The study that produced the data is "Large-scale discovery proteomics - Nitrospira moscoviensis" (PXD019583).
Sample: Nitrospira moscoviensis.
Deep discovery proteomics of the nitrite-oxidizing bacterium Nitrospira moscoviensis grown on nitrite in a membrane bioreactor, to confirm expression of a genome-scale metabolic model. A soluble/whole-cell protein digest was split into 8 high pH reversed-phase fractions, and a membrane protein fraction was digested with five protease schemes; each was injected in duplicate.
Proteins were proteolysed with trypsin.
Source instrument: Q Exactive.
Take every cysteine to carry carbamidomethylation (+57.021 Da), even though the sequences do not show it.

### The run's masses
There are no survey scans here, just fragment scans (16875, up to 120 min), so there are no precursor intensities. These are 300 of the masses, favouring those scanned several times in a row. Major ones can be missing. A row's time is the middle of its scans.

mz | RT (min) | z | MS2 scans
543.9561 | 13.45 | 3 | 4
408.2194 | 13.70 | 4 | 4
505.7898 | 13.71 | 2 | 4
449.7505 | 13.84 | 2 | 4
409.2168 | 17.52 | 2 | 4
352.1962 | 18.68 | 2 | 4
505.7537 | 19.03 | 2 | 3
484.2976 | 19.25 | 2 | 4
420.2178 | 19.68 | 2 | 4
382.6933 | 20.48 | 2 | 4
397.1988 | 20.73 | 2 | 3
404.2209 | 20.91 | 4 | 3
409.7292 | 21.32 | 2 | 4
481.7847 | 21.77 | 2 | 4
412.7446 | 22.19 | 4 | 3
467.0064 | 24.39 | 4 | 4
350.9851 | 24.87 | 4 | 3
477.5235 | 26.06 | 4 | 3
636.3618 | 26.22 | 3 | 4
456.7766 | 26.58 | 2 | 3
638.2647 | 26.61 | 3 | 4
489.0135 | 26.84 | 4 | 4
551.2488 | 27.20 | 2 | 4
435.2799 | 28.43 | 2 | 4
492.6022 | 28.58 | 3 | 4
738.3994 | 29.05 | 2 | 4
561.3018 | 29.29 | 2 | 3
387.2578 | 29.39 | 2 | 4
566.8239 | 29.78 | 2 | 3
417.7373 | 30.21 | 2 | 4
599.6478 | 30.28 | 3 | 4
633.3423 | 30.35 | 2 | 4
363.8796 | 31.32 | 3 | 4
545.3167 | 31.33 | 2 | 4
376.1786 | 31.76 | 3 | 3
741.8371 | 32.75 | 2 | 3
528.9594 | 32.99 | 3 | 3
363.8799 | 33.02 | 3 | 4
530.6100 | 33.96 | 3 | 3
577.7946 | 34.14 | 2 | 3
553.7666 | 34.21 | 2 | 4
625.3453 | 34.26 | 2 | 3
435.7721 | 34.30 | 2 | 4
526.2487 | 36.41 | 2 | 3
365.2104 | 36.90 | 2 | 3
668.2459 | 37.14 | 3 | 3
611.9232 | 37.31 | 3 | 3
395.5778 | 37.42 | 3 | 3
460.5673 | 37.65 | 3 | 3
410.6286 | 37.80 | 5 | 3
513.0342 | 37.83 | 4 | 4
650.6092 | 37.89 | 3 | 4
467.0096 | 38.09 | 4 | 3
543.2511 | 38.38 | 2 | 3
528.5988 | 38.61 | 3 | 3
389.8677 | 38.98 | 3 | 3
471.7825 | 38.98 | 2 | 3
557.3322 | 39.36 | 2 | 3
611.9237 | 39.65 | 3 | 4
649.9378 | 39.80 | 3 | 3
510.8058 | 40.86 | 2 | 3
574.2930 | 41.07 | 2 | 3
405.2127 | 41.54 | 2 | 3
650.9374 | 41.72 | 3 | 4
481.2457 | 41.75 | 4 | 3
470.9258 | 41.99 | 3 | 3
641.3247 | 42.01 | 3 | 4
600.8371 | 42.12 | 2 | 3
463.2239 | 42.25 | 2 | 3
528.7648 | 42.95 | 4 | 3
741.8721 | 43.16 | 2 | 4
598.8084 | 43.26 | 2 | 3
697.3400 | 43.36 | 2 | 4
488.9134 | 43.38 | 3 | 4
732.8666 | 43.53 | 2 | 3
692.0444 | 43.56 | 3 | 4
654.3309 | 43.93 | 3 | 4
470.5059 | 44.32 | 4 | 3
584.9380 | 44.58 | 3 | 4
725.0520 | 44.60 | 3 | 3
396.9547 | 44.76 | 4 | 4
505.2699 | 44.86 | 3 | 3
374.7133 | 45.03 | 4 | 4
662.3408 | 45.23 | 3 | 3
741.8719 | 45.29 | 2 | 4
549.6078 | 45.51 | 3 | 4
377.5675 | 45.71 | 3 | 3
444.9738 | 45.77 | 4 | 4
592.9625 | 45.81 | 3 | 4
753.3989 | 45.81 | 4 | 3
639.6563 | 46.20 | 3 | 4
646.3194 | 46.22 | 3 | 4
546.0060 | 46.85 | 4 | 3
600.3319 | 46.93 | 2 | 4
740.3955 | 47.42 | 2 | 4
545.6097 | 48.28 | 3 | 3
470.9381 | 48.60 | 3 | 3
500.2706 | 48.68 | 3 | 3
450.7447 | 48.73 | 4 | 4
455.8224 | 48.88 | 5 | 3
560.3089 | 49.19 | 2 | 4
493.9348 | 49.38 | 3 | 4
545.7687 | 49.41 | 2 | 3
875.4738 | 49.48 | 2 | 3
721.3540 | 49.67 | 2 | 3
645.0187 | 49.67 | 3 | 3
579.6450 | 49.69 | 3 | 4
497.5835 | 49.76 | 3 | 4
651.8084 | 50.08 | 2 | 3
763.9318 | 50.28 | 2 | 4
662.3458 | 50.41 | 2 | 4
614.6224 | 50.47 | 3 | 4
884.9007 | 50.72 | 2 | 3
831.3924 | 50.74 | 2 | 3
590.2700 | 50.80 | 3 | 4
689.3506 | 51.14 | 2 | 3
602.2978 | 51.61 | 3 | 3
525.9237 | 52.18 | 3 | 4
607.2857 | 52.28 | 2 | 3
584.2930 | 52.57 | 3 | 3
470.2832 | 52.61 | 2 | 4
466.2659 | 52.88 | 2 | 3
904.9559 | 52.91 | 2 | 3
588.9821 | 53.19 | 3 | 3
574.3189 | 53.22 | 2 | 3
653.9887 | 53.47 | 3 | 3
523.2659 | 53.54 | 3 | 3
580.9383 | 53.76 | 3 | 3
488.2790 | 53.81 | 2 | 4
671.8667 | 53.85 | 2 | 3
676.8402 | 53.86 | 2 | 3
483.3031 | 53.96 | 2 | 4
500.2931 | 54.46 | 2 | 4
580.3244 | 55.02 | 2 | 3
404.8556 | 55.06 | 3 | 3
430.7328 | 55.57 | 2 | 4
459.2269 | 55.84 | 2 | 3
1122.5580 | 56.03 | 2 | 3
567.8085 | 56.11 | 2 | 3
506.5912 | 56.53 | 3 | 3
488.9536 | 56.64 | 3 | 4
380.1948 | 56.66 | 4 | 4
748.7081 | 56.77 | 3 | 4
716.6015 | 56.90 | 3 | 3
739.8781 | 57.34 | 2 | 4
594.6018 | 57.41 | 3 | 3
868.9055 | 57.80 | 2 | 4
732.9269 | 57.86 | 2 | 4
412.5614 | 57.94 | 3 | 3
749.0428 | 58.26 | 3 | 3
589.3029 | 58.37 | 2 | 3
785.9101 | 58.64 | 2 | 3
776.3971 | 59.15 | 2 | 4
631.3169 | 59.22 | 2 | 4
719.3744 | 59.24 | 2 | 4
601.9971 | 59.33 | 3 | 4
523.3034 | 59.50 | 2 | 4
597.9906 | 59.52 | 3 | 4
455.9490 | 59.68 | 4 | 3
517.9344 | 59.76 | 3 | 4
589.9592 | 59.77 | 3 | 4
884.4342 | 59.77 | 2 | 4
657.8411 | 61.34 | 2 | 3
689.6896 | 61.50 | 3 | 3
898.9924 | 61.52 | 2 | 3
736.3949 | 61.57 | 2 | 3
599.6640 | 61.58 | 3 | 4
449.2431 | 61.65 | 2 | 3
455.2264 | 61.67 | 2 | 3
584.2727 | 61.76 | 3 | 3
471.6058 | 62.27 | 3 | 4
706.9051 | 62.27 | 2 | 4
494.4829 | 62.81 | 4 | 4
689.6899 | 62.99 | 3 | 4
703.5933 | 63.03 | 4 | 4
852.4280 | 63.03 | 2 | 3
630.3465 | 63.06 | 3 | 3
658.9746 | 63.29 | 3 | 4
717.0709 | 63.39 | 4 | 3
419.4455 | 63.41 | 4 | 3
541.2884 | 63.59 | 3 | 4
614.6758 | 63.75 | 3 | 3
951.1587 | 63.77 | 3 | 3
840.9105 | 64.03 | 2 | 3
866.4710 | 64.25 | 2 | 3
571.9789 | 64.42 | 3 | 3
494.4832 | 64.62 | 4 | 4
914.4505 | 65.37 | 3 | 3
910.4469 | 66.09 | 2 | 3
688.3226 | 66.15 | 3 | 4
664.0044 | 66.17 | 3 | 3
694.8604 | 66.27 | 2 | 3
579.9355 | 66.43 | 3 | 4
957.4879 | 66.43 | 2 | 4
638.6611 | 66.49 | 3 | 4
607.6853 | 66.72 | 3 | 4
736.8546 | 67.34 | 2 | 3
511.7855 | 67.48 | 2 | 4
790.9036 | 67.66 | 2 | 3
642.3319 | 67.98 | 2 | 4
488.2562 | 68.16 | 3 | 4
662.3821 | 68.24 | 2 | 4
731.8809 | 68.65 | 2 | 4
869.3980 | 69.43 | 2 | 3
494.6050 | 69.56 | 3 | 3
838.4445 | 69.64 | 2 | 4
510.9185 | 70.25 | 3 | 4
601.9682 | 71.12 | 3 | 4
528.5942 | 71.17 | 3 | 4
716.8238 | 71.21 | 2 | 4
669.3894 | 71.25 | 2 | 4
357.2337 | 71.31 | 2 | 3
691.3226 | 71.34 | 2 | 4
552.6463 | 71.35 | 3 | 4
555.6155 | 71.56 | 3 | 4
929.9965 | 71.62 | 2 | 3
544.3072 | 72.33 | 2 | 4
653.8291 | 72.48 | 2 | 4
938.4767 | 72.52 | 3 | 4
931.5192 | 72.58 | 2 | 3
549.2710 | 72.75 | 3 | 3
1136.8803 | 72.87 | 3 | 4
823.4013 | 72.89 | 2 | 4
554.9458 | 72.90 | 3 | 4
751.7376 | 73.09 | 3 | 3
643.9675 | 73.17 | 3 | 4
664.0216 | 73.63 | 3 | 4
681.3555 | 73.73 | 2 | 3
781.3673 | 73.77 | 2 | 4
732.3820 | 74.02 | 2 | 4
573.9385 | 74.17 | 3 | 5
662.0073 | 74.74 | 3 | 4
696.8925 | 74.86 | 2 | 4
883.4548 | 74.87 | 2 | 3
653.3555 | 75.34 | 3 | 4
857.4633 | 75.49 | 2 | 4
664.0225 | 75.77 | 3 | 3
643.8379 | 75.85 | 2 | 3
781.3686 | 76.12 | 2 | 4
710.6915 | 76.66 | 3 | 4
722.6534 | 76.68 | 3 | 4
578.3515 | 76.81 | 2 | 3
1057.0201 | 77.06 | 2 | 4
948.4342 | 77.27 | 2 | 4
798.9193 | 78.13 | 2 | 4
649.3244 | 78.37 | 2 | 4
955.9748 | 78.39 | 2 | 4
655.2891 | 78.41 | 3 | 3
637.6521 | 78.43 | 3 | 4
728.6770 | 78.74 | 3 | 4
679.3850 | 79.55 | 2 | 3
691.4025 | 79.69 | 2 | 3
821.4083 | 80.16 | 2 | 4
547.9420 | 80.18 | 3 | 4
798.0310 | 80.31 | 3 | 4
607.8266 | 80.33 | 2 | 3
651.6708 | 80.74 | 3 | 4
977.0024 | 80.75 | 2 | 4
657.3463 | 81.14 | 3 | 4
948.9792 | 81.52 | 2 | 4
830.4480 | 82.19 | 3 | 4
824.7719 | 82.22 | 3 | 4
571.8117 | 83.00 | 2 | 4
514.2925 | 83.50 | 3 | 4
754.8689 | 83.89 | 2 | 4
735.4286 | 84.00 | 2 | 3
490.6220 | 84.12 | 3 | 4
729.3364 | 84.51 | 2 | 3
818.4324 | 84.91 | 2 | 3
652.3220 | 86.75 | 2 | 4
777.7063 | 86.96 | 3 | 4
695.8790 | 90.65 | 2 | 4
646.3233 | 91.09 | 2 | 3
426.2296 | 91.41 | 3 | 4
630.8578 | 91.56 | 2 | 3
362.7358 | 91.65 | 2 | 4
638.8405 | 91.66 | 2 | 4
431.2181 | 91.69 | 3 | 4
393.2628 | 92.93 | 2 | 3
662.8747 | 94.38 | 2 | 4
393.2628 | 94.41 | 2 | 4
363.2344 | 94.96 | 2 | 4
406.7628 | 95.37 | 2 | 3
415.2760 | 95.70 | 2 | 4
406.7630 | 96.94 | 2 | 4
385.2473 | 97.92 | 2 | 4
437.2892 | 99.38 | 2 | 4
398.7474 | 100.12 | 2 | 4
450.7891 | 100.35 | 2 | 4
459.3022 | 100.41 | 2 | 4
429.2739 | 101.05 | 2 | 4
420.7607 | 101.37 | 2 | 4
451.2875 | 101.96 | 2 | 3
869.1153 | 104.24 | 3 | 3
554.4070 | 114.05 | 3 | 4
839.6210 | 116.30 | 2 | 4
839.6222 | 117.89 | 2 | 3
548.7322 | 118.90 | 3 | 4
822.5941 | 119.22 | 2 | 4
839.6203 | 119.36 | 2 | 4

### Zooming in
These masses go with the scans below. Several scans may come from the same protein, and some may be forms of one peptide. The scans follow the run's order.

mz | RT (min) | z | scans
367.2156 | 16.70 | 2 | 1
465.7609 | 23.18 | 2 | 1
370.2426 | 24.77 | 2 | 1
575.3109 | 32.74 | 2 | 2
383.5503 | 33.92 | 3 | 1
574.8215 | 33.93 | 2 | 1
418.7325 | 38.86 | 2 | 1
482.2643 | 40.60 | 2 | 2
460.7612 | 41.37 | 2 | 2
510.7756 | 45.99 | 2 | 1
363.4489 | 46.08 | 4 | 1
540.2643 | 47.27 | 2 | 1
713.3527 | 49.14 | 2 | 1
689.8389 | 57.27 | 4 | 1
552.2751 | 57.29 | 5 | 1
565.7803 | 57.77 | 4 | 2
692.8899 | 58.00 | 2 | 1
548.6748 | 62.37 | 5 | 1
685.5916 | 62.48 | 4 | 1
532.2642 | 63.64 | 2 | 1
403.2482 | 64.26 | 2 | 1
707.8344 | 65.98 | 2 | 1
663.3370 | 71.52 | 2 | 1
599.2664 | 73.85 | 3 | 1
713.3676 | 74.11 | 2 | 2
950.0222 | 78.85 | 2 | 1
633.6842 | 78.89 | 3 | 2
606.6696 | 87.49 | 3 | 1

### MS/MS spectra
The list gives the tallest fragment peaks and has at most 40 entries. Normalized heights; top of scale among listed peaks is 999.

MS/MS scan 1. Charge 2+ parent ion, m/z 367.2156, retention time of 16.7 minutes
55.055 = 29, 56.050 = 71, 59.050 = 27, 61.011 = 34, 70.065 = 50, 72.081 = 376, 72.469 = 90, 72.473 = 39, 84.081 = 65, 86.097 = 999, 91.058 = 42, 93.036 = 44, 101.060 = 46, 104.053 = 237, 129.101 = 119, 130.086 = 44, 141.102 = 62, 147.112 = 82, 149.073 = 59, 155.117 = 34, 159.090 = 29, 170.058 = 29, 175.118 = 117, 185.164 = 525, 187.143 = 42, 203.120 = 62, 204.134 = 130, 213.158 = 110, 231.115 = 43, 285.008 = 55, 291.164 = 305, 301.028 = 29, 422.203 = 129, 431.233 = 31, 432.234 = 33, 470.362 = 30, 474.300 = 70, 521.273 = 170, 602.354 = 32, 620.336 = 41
Possible identities:
1. LVVMSGK - firm, 99%
Fragment ions: {"y1": 147.112, "y2": 204.134, "y3": 291.164, "y4": 422.203, "y5": 521.273, "y6": 620.336, "b2": 213.158, "y1-H2O": 129.101, "y1-NH3": 130.086, "a2": 185.164, "int(VM-CO)": 203.120, "int(VM)": 231.115, "imm. V": 72.081, "imm. K-NH3": 84.081, "imm. L/I": 86.097, "imm. M": 104.053}

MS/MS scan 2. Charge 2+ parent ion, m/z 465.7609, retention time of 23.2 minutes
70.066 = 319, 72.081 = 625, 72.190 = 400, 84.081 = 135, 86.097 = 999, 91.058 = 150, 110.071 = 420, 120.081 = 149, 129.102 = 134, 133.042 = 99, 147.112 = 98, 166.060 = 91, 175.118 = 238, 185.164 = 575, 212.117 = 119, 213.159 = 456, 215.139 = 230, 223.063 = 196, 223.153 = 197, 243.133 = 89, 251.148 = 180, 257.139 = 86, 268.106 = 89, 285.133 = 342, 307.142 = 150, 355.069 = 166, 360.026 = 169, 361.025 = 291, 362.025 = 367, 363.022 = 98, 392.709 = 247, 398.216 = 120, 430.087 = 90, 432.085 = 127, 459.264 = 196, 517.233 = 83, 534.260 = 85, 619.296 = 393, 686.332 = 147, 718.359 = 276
Possible identities:
1. VLVCGGVAR - firm, 99%
Fragment ions: {"y1": 175.118, "y5": 459.264, "y6": 619.296, "y7": 718.359, "b2": 213.159, "a2": 185.164, "imm. V": 72.081, "imm. L/I": 86.097, "imm. C(cam)": 133.042}

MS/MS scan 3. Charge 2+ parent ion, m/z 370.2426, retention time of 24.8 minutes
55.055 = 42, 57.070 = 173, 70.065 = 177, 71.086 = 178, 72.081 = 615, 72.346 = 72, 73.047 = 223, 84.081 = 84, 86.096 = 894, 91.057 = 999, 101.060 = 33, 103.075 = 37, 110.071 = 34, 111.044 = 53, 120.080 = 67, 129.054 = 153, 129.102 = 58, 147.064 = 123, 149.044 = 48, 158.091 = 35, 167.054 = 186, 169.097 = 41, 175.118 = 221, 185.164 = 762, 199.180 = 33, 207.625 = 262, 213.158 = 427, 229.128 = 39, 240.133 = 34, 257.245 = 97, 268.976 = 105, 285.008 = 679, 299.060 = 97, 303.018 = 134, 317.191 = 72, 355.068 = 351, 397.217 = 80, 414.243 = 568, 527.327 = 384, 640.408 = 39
Possible identities:
1. VILPAAR - firm, 99%
Fragment ions: {"y1": 175.118, "y3": 317.191, "y4": 414.243, "y4++": 207.625, "y5": 527.327, "y6": 640.408, "b2": 213.158, "y1-NH3": 158.091, "y2-NH3": 229.128, "y4-NH3": 397.217, "a2": 185.164, "int(PA)": 169.097, "int(PAA)": 240.133, "imm. P": 70.065, "imm. V": 72.081, "imm. L/I": 86.096}

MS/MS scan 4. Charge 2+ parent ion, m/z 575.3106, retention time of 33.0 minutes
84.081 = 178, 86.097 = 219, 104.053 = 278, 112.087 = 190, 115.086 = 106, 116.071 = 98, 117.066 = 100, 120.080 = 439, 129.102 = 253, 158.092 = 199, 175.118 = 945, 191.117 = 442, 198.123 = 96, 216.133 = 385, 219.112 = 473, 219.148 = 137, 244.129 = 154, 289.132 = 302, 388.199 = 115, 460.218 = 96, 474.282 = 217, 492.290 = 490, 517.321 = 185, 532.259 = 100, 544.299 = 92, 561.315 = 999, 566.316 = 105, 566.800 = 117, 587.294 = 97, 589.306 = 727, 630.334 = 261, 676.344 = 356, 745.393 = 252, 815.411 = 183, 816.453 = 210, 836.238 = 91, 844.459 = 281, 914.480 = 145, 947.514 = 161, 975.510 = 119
Possible identities: unknown

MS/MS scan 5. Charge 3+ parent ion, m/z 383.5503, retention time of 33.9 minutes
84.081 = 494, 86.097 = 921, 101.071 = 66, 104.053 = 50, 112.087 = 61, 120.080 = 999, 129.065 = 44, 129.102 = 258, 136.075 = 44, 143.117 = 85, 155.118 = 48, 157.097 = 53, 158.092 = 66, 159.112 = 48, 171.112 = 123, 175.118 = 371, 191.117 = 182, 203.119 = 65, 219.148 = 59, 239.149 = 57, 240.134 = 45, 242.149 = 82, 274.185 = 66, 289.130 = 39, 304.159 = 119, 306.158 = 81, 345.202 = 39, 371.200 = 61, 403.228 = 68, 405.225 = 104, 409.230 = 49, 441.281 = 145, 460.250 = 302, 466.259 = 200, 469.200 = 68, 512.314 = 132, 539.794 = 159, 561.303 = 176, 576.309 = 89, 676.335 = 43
Possible identities:
1. KGLAAFTGVER - firm, 99%
Fragment ions: {"y1": 175.118, "y2": 304.159, "y3": 403.228, "y4": 460.250, "y5": 561.303, "b5": 441.281, "b7++": 345.202, "y1-NH3": 158.092, "int(GV-CO)": 129.102, "int(GL-CO)": 143.117, "int(GV)": 157.097, "int(GL)": 171.112, "int(GLA)": 242.149, "imm. K-NH3": 84.081, "imm. L/I": 86.097, "imm. R-NH3": 112.087, "imm. F": 120.080}

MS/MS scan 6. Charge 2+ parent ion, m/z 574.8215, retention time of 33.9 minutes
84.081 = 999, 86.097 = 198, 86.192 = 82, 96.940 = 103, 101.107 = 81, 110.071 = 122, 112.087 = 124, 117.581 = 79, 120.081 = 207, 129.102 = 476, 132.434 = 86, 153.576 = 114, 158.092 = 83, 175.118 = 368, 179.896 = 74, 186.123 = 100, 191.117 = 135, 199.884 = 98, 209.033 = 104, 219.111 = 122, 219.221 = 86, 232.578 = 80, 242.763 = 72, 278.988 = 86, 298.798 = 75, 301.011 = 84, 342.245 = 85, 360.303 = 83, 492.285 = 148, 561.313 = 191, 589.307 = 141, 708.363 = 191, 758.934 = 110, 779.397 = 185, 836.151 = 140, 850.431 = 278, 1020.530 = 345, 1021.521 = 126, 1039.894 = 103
Possible identities:
1. KGLAAFTGVER - firm, 99%
Fragment ions: {"y1": 175.118, "y6": 708.363, "y7": 779.397, "y8": 850.431, "y10": 1020.530, "b2": 186.123, "y1-NH3": 158.092, "a1": 101.107, "imm. K-NH3": 84.081, "imm. L/I": 86.097, "imm. R-NH3": 112.087, "imm. F": 120.081}

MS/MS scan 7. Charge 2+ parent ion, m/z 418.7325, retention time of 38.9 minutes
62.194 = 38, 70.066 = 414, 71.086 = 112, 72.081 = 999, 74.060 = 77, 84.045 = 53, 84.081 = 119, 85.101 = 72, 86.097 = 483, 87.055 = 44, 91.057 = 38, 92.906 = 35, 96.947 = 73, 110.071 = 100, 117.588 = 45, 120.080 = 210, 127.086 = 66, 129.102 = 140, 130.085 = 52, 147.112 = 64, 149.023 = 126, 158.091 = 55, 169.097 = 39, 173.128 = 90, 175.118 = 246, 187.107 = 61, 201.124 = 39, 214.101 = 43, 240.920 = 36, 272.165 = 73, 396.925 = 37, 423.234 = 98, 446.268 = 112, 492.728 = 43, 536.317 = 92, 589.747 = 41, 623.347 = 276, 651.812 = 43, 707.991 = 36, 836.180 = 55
Possible identities:
1. GGVSLFTR - fair, 75%
Fragment ions: {"y1": 175.118, "y3": 423.234, "y4": 536.317, "y5": 623.347, "y1-NH3": 158.091, "a2": 87.055, "int(VS-H2O)": 169.097, "int(SL-CO)": 173.128, "int(VS)": 187.107, "int(SL)": 201.124, "imm. V": 72.081, "imm. T": 74.060, "imm. L/I": 86.097, "imm. F": 120.080}

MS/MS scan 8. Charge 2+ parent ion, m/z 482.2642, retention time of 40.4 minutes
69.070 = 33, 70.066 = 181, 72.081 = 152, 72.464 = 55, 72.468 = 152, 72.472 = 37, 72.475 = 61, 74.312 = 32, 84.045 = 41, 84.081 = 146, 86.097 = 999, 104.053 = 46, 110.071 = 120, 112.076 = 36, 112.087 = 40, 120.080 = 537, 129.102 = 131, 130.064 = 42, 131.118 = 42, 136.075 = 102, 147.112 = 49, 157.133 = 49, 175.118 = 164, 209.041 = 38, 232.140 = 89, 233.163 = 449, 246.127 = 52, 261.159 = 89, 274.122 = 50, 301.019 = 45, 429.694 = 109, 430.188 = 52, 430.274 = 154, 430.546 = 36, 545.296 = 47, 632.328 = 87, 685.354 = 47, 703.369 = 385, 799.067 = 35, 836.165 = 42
Possible identities:
1. FIASDLAAR - firm, 99%
Fragment ions: {"y1": 175.118, "y4": 430.274, "y5": 545.296, "y6": 632.328, "y7": 703.369, "b2": 261.159, "y7-H2O": 685.354, "a2": 233.163, "imm. L/I": 86.097, "imm. R-NH3": 112.087, "imm. F": 120.080}

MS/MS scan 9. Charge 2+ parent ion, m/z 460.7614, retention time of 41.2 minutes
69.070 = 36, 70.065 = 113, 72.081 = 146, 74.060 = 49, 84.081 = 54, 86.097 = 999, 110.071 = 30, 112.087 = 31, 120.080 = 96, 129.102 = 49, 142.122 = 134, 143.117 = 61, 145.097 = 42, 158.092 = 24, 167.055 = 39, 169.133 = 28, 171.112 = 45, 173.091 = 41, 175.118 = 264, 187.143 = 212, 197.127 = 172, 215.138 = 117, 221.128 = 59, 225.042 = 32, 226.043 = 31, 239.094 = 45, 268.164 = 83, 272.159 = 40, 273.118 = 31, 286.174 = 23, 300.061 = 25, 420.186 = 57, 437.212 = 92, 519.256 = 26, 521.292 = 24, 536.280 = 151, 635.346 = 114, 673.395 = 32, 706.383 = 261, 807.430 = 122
Possible identities:
1. ITAVVFDR - firm, 99%
Fragment ions: {"y1": 175.118, "y3": 437.212, "y4": 536.280, "y5": 635.346, "y6": 706.383, "y7": 807.430, "b2": 215.138, "b3": 286.174, "y1-NH3": 158.092, "y2-NH3": 273.118, "y3-NH3": 420.186, "y4-NH3": 519.256, "b2-H2O": 197.127, "b3-H2O": 268.164, "a2": 187.143, "int(AV-CO)": 143.117, "int(TA-CO)": 145.097, "int(AV)": 171.112, "int(TA)": 173.091, "int(TAV)": 272.159, "imm. V": 72.081, "imm. T": 74.060, "imm. L/I": 86.097, "imm. R-NH3": 112.087, "imm. F": 120.080}

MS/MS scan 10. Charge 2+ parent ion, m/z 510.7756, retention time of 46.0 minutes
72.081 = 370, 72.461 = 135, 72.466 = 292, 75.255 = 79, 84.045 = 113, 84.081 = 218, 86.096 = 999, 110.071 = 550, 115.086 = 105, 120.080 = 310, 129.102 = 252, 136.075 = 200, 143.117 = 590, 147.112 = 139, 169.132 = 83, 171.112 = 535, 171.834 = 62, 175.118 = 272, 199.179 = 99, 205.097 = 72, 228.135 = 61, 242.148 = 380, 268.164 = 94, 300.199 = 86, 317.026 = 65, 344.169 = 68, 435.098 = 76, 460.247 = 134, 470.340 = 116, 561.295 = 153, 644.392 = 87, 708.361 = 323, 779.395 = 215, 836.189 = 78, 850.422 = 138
Compared with scan 6, this peptide measures about 128.09 Da lighter. The peaks in common include scan 6's y1, y6, y7 and y8.
Possible identities:
1. GLAAFTGVER - firm, 99%
Fragment ions: {"y1": 175.118, "y6": 708.361, "y7": 779.395, "y8": 850.422, "b2": 171.112, "b3": 242.148, "b5": 460.247, "b6": 561.295, "a2": 143.117, "imm. V": 72.081, "imm. E-H2O": 84.045, "imm. L/I": 86.096, "imm. F": 120.080}

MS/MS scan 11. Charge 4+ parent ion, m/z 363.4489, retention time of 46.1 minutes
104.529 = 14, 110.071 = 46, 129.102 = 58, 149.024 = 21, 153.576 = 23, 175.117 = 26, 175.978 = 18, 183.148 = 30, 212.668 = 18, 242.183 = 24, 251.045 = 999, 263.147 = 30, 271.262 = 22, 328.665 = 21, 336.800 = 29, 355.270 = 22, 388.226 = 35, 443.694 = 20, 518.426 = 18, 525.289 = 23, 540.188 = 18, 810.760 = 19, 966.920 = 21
Possible identities:
1. LKIPLDDMHVNR - firm, 99%
Fragment ions: {"y1": 175.117, "y3": 388.226, "y4": 525.289, "y4++": 263.147, "y5++": 328.665, "y7++": 443.694, "b2": 242.183, "b3": 355.270, "imm. H": 110.071}

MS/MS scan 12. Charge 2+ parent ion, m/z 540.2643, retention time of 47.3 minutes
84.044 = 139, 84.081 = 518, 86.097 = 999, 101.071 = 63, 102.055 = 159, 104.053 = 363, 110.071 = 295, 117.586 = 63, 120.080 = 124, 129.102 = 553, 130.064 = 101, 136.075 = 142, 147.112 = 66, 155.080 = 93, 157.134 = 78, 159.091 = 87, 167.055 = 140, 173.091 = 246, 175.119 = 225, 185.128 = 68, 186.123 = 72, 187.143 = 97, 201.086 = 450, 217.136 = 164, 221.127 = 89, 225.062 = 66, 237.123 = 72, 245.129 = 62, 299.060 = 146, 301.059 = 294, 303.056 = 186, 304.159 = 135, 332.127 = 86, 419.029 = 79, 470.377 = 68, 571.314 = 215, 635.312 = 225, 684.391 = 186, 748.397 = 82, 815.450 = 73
Possible identities:
1. AEMLAELM(+15.99)R - good, 90%
Fragment ions: {"y1": 175.119, "y5": 635.312, "y6": 748.397, "b2": 201.086, "b3": 332.127, "y5-CH4SO": 571.314, "a2": 173.091, "imm. E-H2O": 84.044, "imm. L/I": 86.097, "imm. E": 102.055, "imm. M": 104.053}

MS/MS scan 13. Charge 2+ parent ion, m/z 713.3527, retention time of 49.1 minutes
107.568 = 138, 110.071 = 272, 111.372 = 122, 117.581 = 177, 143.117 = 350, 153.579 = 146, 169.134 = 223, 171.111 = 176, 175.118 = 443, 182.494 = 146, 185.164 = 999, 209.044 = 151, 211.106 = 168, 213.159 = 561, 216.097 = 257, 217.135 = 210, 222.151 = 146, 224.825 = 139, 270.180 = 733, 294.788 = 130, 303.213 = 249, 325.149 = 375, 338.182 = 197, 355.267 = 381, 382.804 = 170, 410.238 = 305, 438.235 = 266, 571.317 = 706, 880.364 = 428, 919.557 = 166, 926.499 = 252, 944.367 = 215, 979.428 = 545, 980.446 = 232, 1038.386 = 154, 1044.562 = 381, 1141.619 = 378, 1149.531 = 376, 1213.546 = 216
Possible identities:
1. VLGIVENM(+15.99)SEYR - good, 90%
Fragment ions: {"y1": 175.118, "y2": 338.182, "y7": 944.367, "y10": 1213.546, "b2": 213.159, "b3": 270.180, "a2": 185.164}

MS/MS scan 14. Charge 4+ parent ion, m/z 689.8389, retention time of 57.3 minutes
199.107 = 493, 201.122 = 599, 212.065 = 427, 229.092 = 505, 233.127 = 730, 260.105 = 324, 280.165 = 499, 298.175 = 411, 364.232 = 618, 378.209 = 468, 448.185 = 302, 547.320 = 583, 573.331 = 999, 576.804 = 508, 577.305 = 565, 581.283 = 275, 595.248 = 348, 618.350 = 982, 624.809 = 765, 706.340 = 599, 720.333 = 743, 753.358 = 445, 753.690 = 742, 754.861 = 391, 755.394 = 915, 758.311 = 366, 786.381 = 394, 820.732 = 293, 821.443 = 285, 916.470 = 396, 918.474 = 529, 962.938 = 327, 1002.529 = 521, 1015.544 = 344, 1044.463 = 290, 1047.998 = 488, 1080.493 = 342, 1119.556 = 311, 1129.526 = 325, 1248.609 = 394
Possible identities:
1. LSPTVVAVTNLDREHLDHYGSM(+15.99)ER picked at isotope +1 - good, 90%
Fragment ions: {"y5": 595.248, "y6": 758.311, "y7++": 448.185, "y17++": 1044.463, "y18+++": 720.333, "y19++": 1129.526, "y19+++": 753.358, "y20+++": 786.381, "b2": 201.122, "b3": 298.175, "b3-H2O": 280.165, "y19+++ iso1": 753.690}

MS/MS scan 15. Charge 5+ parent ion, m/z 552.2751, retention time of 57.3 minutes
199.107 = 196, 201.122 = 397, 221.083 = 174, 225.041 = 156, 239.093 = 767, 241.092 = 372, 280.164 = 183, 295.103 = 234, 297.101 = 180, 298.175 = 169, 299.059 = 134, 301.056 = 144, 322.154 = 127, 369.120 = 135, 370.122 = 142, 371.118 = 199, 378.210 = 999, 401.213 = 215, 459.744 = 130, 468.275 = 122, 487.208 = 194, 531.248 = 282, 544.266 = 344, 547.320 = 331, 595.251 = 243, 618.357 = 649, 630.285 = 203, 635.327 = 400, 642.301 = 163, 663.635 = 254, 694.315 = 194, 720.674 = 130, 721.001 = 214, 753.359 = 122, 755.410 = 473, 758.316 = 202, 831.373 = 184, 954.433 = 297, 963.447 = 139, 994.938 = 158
Possible identities:
1. LSPTVVAVTNLDREHLDHYGSM(+15.99)ER picked at isotope +2 - fair, 65%
Fragment ions: {"y5": 595.251, "y6": 758.316, "y16++": 994.938, "y16+++": 663.635, "y19+++": 753.359, "b2": 201.122, "b3": 298.175, "y5-CH4SO": 531.248, "y6-CH4SO": 694.315, "y7-CH4SO": 831.373, "b3-H2O": 280.164}

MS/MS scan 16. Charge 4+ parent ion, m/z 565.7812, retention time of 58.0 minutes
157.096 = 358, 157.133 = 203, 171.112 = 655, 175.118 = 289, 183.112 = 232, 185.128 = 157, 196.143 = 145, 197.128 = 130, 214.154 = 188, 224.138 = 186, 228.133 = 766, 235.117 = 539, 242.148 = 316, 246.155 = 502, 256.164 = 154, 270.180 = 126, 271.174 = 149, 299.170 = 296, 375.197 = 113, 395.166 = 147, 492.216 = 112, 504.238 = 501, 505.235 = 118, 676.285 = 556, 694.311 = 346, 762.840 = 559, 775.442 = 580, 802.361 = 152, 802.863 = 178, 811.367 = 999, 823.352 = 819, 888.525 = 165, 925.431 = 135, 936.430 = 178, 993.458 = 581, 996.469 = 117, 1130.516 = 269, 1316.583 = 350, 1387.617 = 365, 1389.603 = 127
Possible identities:
1. IGVAALNPHAGEHGLFGDEEAR - firm, 99%
Fragment ions: {"y1": 175.118, "y2": 246.155, "y3": 375.197, "y4": 504.238, "y6": 676.285, "y7": 823.352, "y8": 936.430, "y9": 993.458, "y10": 1130.516, "y12": 1316.583, "y13": 1387.617, "y13++": 694.311, "y14++": 762.840, "y15++": 811.367, "b2": 171.112, "b3": 270.180, "y15-H2O++": 802.361, "int(GV)": 157.096, "int(AL-CO)": 157.133, "int(AL)": 185.128, "int(LN)": 228.133, "int(PH)": 235.117, "int(VAA)": 242.148, "int(AAL)": 256.164, "int(ALN)": 299.170, "int(HAGE)": 395.166, "int(PHAGE)": 492.216, "y15-H2O++ iso1": 802.863}

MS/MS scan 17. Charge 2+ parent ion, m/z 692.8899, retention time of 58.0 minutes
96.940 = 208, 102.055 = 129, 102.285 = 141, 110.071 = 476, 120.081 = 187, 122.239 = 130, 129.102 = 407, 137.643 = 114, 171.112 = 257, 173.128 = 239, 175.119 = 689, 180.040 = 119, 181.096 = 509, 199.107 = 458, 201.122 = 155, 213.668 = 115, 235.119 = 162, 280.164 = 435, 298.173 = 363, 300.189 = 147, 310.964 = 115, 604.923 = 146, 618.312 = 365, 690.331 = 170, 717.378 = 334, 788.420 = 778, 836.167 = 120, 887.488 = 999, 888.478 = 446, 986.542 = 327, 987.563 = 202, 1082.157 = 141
Possible identities:
1. LSPTVVAVTNLDR - firm, 99%
Fragment ions: {"y1": 175.119, "y5": 618.312, "y6": 717.378, "y7": 788.420, "y8": 887.488, "y9": 986.542, "b2": 201.122, "b3": 298.173, "b3-H2O": 280.164, "a2": 173.128, "int(VA)": 171.112, "int(PT-H2O)": 181.096, "int(PT)": 199.107, "int(TVV)": 300.189}

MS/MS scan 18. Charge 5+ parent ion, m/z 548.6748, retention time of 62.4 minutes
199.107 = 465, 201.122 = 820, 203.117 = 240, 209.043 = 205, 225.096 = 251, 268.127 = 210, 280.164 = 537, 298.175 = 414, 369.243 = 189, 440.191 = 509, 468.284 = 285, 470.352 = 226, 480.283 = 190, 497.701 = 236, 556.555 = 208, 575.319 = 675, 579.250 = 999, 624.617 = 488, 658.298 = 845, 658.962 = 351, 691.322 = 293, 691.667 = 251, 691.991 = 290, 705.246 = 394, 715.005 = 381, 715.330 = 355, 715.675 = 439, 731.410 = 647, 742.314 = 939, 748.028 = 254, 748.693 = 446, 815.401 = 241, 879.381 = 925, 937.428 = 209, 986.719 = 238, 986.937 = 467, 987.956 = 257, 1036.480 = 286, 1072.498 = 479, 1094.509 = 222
Possible identities:
1. LSPTVVAVTNLDREHLDHYGSMER - good, 90%
Fragment ions: {"y5": 579.250, "y6": 742.314, "y7": 879.381, "y7++": 440.191, "y8++": 497.701, "y15+++": 624.617, "y16++": 986.937, "y16+++": 658.298, "y17++": 1036.480, "y17+++": 691.322, "y18+++": 715.005, "y19+++": 748.028, "b2": 201.122, "b3": 298.175, "b3-H2O": 280.164, "b5-H2O": 480.283, "int(PT)": 199.107}

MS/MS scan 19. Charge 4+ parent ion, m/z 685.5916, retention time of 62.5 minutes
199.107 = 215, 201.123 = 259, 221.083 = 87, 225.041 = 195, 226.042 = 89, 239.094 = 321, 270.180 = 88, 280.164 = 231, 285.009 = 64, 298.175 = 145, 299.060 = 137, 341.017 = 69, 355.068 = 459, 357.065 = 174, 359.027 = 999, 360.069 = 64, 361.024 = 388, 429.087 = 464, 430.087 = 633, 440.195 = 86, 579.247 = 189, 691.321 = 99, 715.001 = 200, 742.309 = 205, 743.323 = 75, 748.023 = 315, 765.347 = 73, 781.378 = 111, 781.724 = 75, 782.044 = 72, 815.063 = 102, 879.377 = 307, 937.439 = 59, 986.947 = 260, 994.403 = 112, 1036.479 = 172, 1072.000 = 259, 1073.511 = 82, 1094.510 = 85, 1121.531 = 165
Same neutral mass as scan 18, in a different charge state and at about the same time. Recurring here: scan 18's y6, y7, y7++, y16++, y17++, y17+++, y18+++ and y19+++.
Possible identities:
1. LSPTVVAVTNLDREHLDHYGSMER - good, 90%
Fragment ions: {"y5": 579.247, "y6": 742.309, "y7": 879.377, "y7++": 440.195, "y8": 994.403, "y12++": 765.347, "y16++": 986.947, "y17++": 1036.479, "y17+++": 691.321, "y18++": 1072.000, "y18+++": 715.001, "y19++": 1121.531, "y19+++": 748.023, "b2": 201.123, "b3": 298.175, "b3-H2O": 280.164, "a3": 270.180}

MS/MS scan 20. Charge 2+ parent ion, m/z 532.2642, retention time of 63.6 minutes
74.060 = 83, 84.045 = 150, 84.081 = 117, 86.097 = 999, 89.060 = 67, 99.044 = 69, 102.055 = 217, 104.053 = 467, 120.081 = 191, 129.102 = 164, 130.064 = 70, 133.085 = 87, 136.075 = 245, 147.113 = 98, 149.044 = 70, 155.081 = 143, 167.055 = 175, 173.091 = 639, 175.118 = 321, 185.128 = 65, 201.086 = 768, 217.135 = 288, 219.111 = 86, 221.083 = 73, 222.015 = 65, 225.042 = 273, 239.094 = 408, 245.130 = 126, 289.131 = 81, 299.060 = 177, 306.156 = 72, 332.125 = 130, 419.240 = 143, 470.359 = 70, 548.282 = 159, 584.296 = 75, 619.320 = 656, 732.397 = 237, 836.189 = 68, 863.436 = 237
Compared with scan 12, this peptide measures about 16.00 Da lighter. Recurring here: that scan's b2, b3 and y1. Moved by the same mass: scan 12's y5 to 619.320, y6 to 732.397.
Possible identities:
1. AEMLAELMR - firm, 99%
Fragment ions: {"y1": 175.118, "y2": 306.156, "y3": 419.240, "y4": 548.282, "y5": 619.320, "y6": 732.397, "y7": 863.436, "b2": 201.086, "b3": 332.125, "y2-NH3": 289.131, "a2": 173.091, "int(LA)": 185.128, "int(ML-CO)": 217.135, "int(ML)": 245.130, "imm. E-H2O": 84.045, "imm. L/I": 86.097, "imm. E": 102.055, "imm. M": 104.053}

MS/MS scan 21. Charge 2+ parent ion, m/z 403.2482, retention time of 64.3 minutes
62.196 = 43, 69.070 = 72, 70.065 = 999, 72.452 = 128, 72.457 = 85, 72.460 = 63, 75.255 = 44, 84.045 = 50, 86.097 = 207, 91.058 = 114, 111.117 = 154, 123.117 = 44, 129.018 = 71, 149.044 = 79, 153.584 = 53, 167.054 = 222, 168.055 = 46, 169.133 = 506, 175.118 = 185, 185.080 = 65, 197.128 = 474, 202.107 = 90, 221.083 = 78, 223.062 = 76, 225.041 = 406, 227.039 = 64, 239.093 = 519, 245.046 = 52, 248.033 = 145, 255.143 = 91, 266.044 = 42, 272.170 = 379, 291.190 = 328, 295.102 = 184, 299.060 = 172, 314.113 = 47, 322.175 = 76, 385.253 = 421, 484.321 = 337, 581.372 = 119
Possible identities:
1. (-17.03)-QIPVIPR - firm, 99%
Fragment ions: {"y1": 175.118, "y2": 272.170, "y3": 385.253, "y4": 484.321, "y5": 581.372, "y5++": 291.190, "b3": 322.175, "y2-NH3": 255.143, "a1": 84.045, "a2": 197.128, "imm. P": 70.065, "imm. L/I": 86.097}

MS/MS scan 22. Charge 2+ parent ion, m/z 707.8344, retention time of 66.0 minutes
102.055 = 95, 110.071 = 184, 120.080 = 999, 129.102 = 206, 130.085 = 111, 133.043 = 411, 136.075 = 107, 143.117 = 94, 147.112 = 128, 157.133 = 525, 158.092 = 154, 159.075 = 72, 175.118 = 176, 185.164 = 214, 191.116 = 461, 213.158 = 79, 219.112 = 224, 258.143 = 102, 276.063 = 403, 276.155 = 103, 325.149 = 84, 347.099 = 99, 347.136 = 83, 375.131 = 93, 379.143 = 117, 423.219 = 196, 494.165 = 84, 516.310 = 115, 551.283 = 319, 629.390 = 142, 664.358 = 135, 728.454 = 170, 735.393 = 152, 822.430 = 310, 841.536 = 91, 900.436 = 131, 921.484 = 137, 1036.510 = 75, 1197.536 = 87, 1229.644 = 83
Possible identities:
1. FACDVSAIGAFEK - firm, 99%
Fragment ions: {"y1": 147.112, "y2": 276.155, "y3": 423.219, "y5": 551.283, "y6": 664.358, "y7": 735.393, "y8": 822.430, "y9": 921.484, "y10": 1036.510, "b2": 219.112, "b3": 379.143, "b4": 494.165, "y1-H2O": 129.102, "y1-NH3": 130.085, "y2-H2O": 258.143, "a2": 191.116, "int(SA)": 159.075, "int(CD)": 276.063, "int(ACD)": 347.099, "int(CDV)": 375.131, "imm. E": 102.055, "imm. F": 120.080, "imm. C(cam)": 133.043}

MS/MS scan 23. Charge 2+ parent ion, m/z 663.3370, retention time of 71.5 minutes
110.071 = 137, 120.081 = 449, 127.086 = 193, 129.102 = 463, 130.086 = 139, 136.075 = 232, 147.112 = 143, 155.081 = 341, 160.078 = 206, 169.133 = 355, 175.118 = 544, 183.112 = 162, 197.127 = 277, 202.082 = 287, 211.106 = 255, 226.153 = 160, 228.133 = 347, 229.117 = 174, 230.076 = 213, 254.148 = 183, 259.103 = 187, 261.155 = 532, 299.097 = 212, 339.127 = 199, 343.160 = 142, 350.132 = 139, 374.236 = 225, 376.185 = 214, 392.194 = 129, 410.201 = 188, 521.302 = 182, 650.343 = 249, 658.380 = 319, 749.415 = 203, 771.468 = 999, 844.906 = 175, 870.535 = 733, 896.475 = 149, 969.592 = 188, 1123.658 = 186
Possible identities:
1. INDSFVEFINK - firm, 99%
Fragment ions: {"y1": 147.112, "y2": 261.155, "y3": 374.236, "y4": 521.302, "y5": 650.343, "y6": 749.415, "y7": 896.475, "b2": 228.133, "b3": 343.160, "y1-H2O": 129.102, "y1-NH3": 130.086, "b2-NH3": 211.106, "int(DSF)": 350.132, "int(FVE)": 376.185, "imm. F": 120.081}
Likely co-fragmented peptide: SNGPVVLQELIR, 2+, precursor 662.88. Ions: y1 175.118, b2 202.082, b3 259.103, y5 658.380, y6 771.468, y7 870.535

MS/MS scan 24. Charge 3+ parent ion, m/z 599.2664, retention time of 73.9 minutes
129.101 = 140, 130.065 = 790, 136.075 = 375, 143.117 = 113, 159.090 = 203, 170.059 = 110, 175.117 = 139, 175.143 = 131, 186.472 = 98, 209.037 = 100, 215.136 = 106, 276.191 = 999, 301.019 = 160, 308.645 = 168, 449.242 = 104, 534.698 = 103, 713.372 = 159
Possible identities: no confident match

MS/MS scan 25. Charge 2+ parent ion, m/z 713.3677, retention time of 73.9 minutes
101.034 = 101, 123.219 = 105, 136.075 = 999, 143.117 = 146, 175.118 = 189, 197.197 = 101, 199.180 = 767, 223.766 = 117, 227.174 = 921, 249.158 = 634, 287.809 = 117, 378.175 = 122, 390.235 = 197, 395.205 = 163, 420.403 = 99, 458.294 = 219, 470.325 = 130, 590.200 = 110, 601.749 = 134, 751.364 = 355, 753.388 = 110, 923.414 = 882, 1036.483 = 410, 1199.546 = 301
Possible identities:
1. ILYIGDLNEYGR - firm, 99%
Fragment ions: {"y1": 175.118, "y3": 395.205, "y6": 751.364, "y8": 923.414, "y9": 1036.483, "y10": 1199.546, "b2": 227.174, "b3": 390.235, "y3-NH3": 378.175, "a2": 199.180, "imm. Y": 136.075}

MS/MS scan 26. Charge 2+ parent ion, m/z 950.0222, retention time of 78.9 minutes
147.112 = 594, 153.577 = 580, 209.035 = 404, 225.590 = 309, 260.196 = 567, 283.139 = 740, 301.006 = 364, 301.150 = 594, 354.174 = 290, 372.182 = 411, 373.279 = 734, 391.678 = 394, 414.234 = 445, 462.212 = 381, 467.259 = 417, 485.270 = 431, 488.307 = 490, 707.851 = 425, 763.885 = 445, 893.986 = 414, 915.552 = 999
Possible identities:
1. IN(+0.98)GKAEEIQGGTVLDLLK - good, 85%
Fragment ions: {"y1": 147.112, "y2": 260.196, "y3": 373.279, "y4": 488.307, "y9": 915.552, "b4": 414.234, "b5": 485.270, "b15++": 763.885, "b5-H2O": 467.259, "int(N(+0.98)GK)": 301.150}

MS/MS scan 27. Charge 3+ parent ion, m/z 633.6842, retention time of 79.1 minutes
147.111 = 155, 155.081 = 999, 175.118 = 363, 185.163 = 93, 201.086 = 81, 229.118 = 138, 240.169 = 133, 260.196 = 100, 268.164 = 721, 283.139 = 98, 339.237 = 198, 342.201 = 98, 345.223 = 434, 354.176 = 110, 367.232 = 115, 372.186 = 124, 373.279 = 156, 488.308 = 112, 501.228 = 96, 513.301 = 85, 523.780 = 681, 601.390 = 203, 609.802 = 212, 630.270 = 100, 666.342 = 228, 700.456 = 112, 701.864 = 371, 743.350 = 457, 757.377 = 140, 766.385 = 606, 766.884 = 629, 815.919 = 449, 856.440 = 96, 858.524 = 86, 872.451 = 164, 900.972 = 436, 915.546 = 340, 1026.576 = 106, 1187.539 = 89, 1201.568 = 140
The same neutral mass as scan 26, in a different charge state and at about the same time. Shared peaks include scan 26's y1, y2, y3, y4 and y9.
Possible identities:
1. IN(+0.98)GKAEEIQGGTVLDLLK - firm, 98%
Fragment ions: {"y1": 147.111, "y2": 260.196, "y3": 373.279, "y4": 488.308, "y5": 601.390, "y6": 700.456, "y8": 858.524, "y9": 915.546, "b2": 229.118, "b7": 743.350, "b7++": 372.186, "b8": 856.440, "y10-NH3": 1026.576, "y10-H2O++": 513.301, "int(LDL)": 342.201}

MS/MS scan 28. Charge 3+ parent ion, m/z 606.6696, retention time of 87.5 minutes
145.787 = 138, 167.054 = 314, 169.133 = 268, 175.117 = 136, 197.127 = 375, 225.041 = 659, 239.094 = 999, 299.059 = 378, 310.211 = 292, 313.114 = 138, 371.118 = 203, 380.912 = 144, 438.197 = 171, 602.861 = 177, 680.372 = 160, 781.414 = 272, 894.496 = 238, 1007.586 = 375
Possible identities:
1. EGDSIIPVIITVYKDR - good, 90%
Fragment ions: {"y1": 175.117, "y5": 680.372, "y6": 781.414, "y7": 894.496, "y8": 1007.586, "b4-H2O": 371.118, "int(IPV)": 310.211}

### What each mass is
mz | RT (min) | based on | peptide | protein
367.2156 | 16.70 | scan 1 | LVVMSGK | Iron-sulfur cluster carrier protein (A0A0K2G844)
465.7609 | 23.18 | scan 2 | VLVCGGVAR | pilM
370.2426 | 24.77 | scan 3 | VILPAAR | pdxA
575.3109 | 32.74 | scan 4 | not assigned | -
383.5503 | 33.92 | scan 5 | KGLAAFTGVER | murC
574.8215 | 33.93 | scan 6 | KGLAAFTGVER | murC
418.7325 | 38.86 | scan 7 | GGVSLFTR (uncertain) | pilM, if the peptide is right
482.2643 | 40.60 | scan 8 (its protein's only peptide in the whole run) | FIASDLAAR | Lipoprotein (A0A0K2GJC6) (rests on one peptide)
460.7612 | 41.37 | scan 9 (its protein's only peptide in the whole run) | ITAVVFDR | rplR (rests on one peptide)
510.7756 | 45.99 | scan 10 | GLAAFTGVER | murC
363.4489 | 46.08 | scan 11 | LKIPLDDMHVNR | Spore protein YkvP/CgeB glycosyl transferase-like domain-containing protein (A0A0K2GG22)
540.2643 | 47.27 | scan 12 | AEMLAELM(+15.99)R | murC
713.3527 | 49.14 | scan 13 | VLGIVENM(+15.99)SEYR | Iron-sulfur cluster carrier protein (A0A0K2G844)
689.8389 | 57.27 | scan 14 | LSPTVVAVTNLDREHLDHYGSM(+15.99)ER picked at isotope +1 | murC
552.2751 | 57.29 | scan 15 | LSPTVVAVTNLDREHLDHYGSM(+15.99)ER picked at isotope +2 (uncertain) | murC, if the peptide is right
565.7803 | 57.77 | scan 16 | IGVAALNPHAGEHGLFGDEEAR | pdxA
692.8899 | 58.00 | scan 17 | LSPTVVAVTNLDR | murC
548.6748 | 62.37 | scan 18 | LSPTVVAVTNLDREHLDHYGSMER | murC
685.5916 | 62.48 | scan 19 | LSPTVVAVTNLDREHLDHYGSMER | murC
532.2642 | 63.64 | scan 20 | AEMLAELMR | murC
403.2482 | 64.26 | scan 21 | (-17.03)-QIPVIPR | murC
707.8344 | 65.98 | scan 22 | FACDVSAIGAFEK | Spore protein YkvP/CgeB glycosyl transferase-like domain-containing protein (A0A0K2GG22)
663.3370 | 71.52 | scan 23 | INDSFVEFINK | murC
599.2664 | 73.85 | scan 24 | not assigned | -
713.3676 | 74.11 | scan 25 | ILYIGDLNEYGR | Spore protein YkvP/CgeB glycosyl transferase-like domain-containing protein (A0A0K2GG22)
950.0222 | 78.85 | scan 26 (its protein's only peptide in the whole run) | IN(+0.98)GKAEEIQGGTVLDLLK | Putative Thiamine biosynthesis protein ThiS (A0A0K2GCX3) (rests on one peptide)
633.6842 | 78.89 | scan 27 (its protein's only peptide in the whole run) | IN(+0.98)GKAEEIQGGTVLDLLK | Putative Thiamine biosynthesis protein ThiS (A0A0K2GCX3) (rests on one peptide)
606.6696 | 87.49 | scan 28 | EGDSIIPVIITVYKDR | rplK

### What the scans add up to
- Scans 1 and 13: 2 peptides of Iron-sulfur cluster carrier protein (NITMOv2_0339, A0A0K2G844). These scans cover residues 46-52 and 219-230 of its 308 residues.
- Scans 3 and 16: 2 peptides of 4-hydroxythreonine-4-phosphate dehydrogenase (pdxA, A0A0K2G7I5). These scans cover residues 219-247 of its 350 residues.
- Scans 5, 6, 10, 12, 14, 17, 18, 19, 20, 21 and 23: 7 peptides of UDP-N-acetylmuramate--L-alanine ligase (murC, A0A0K2G878). These scans cover residues 124-139, 207-241 and 341-351 of its 499 residues. Scan 15 may belong here too.
- Scans 11, 22 and 25: 3 peptides of Spore protein YkvP/CgeB glycosyl transferase-like domain-containing protein (NITMOv2_3504, A0A0K2GG22). These scans cover residues 4-15, 57-68 and 179-191 of its 350 residues.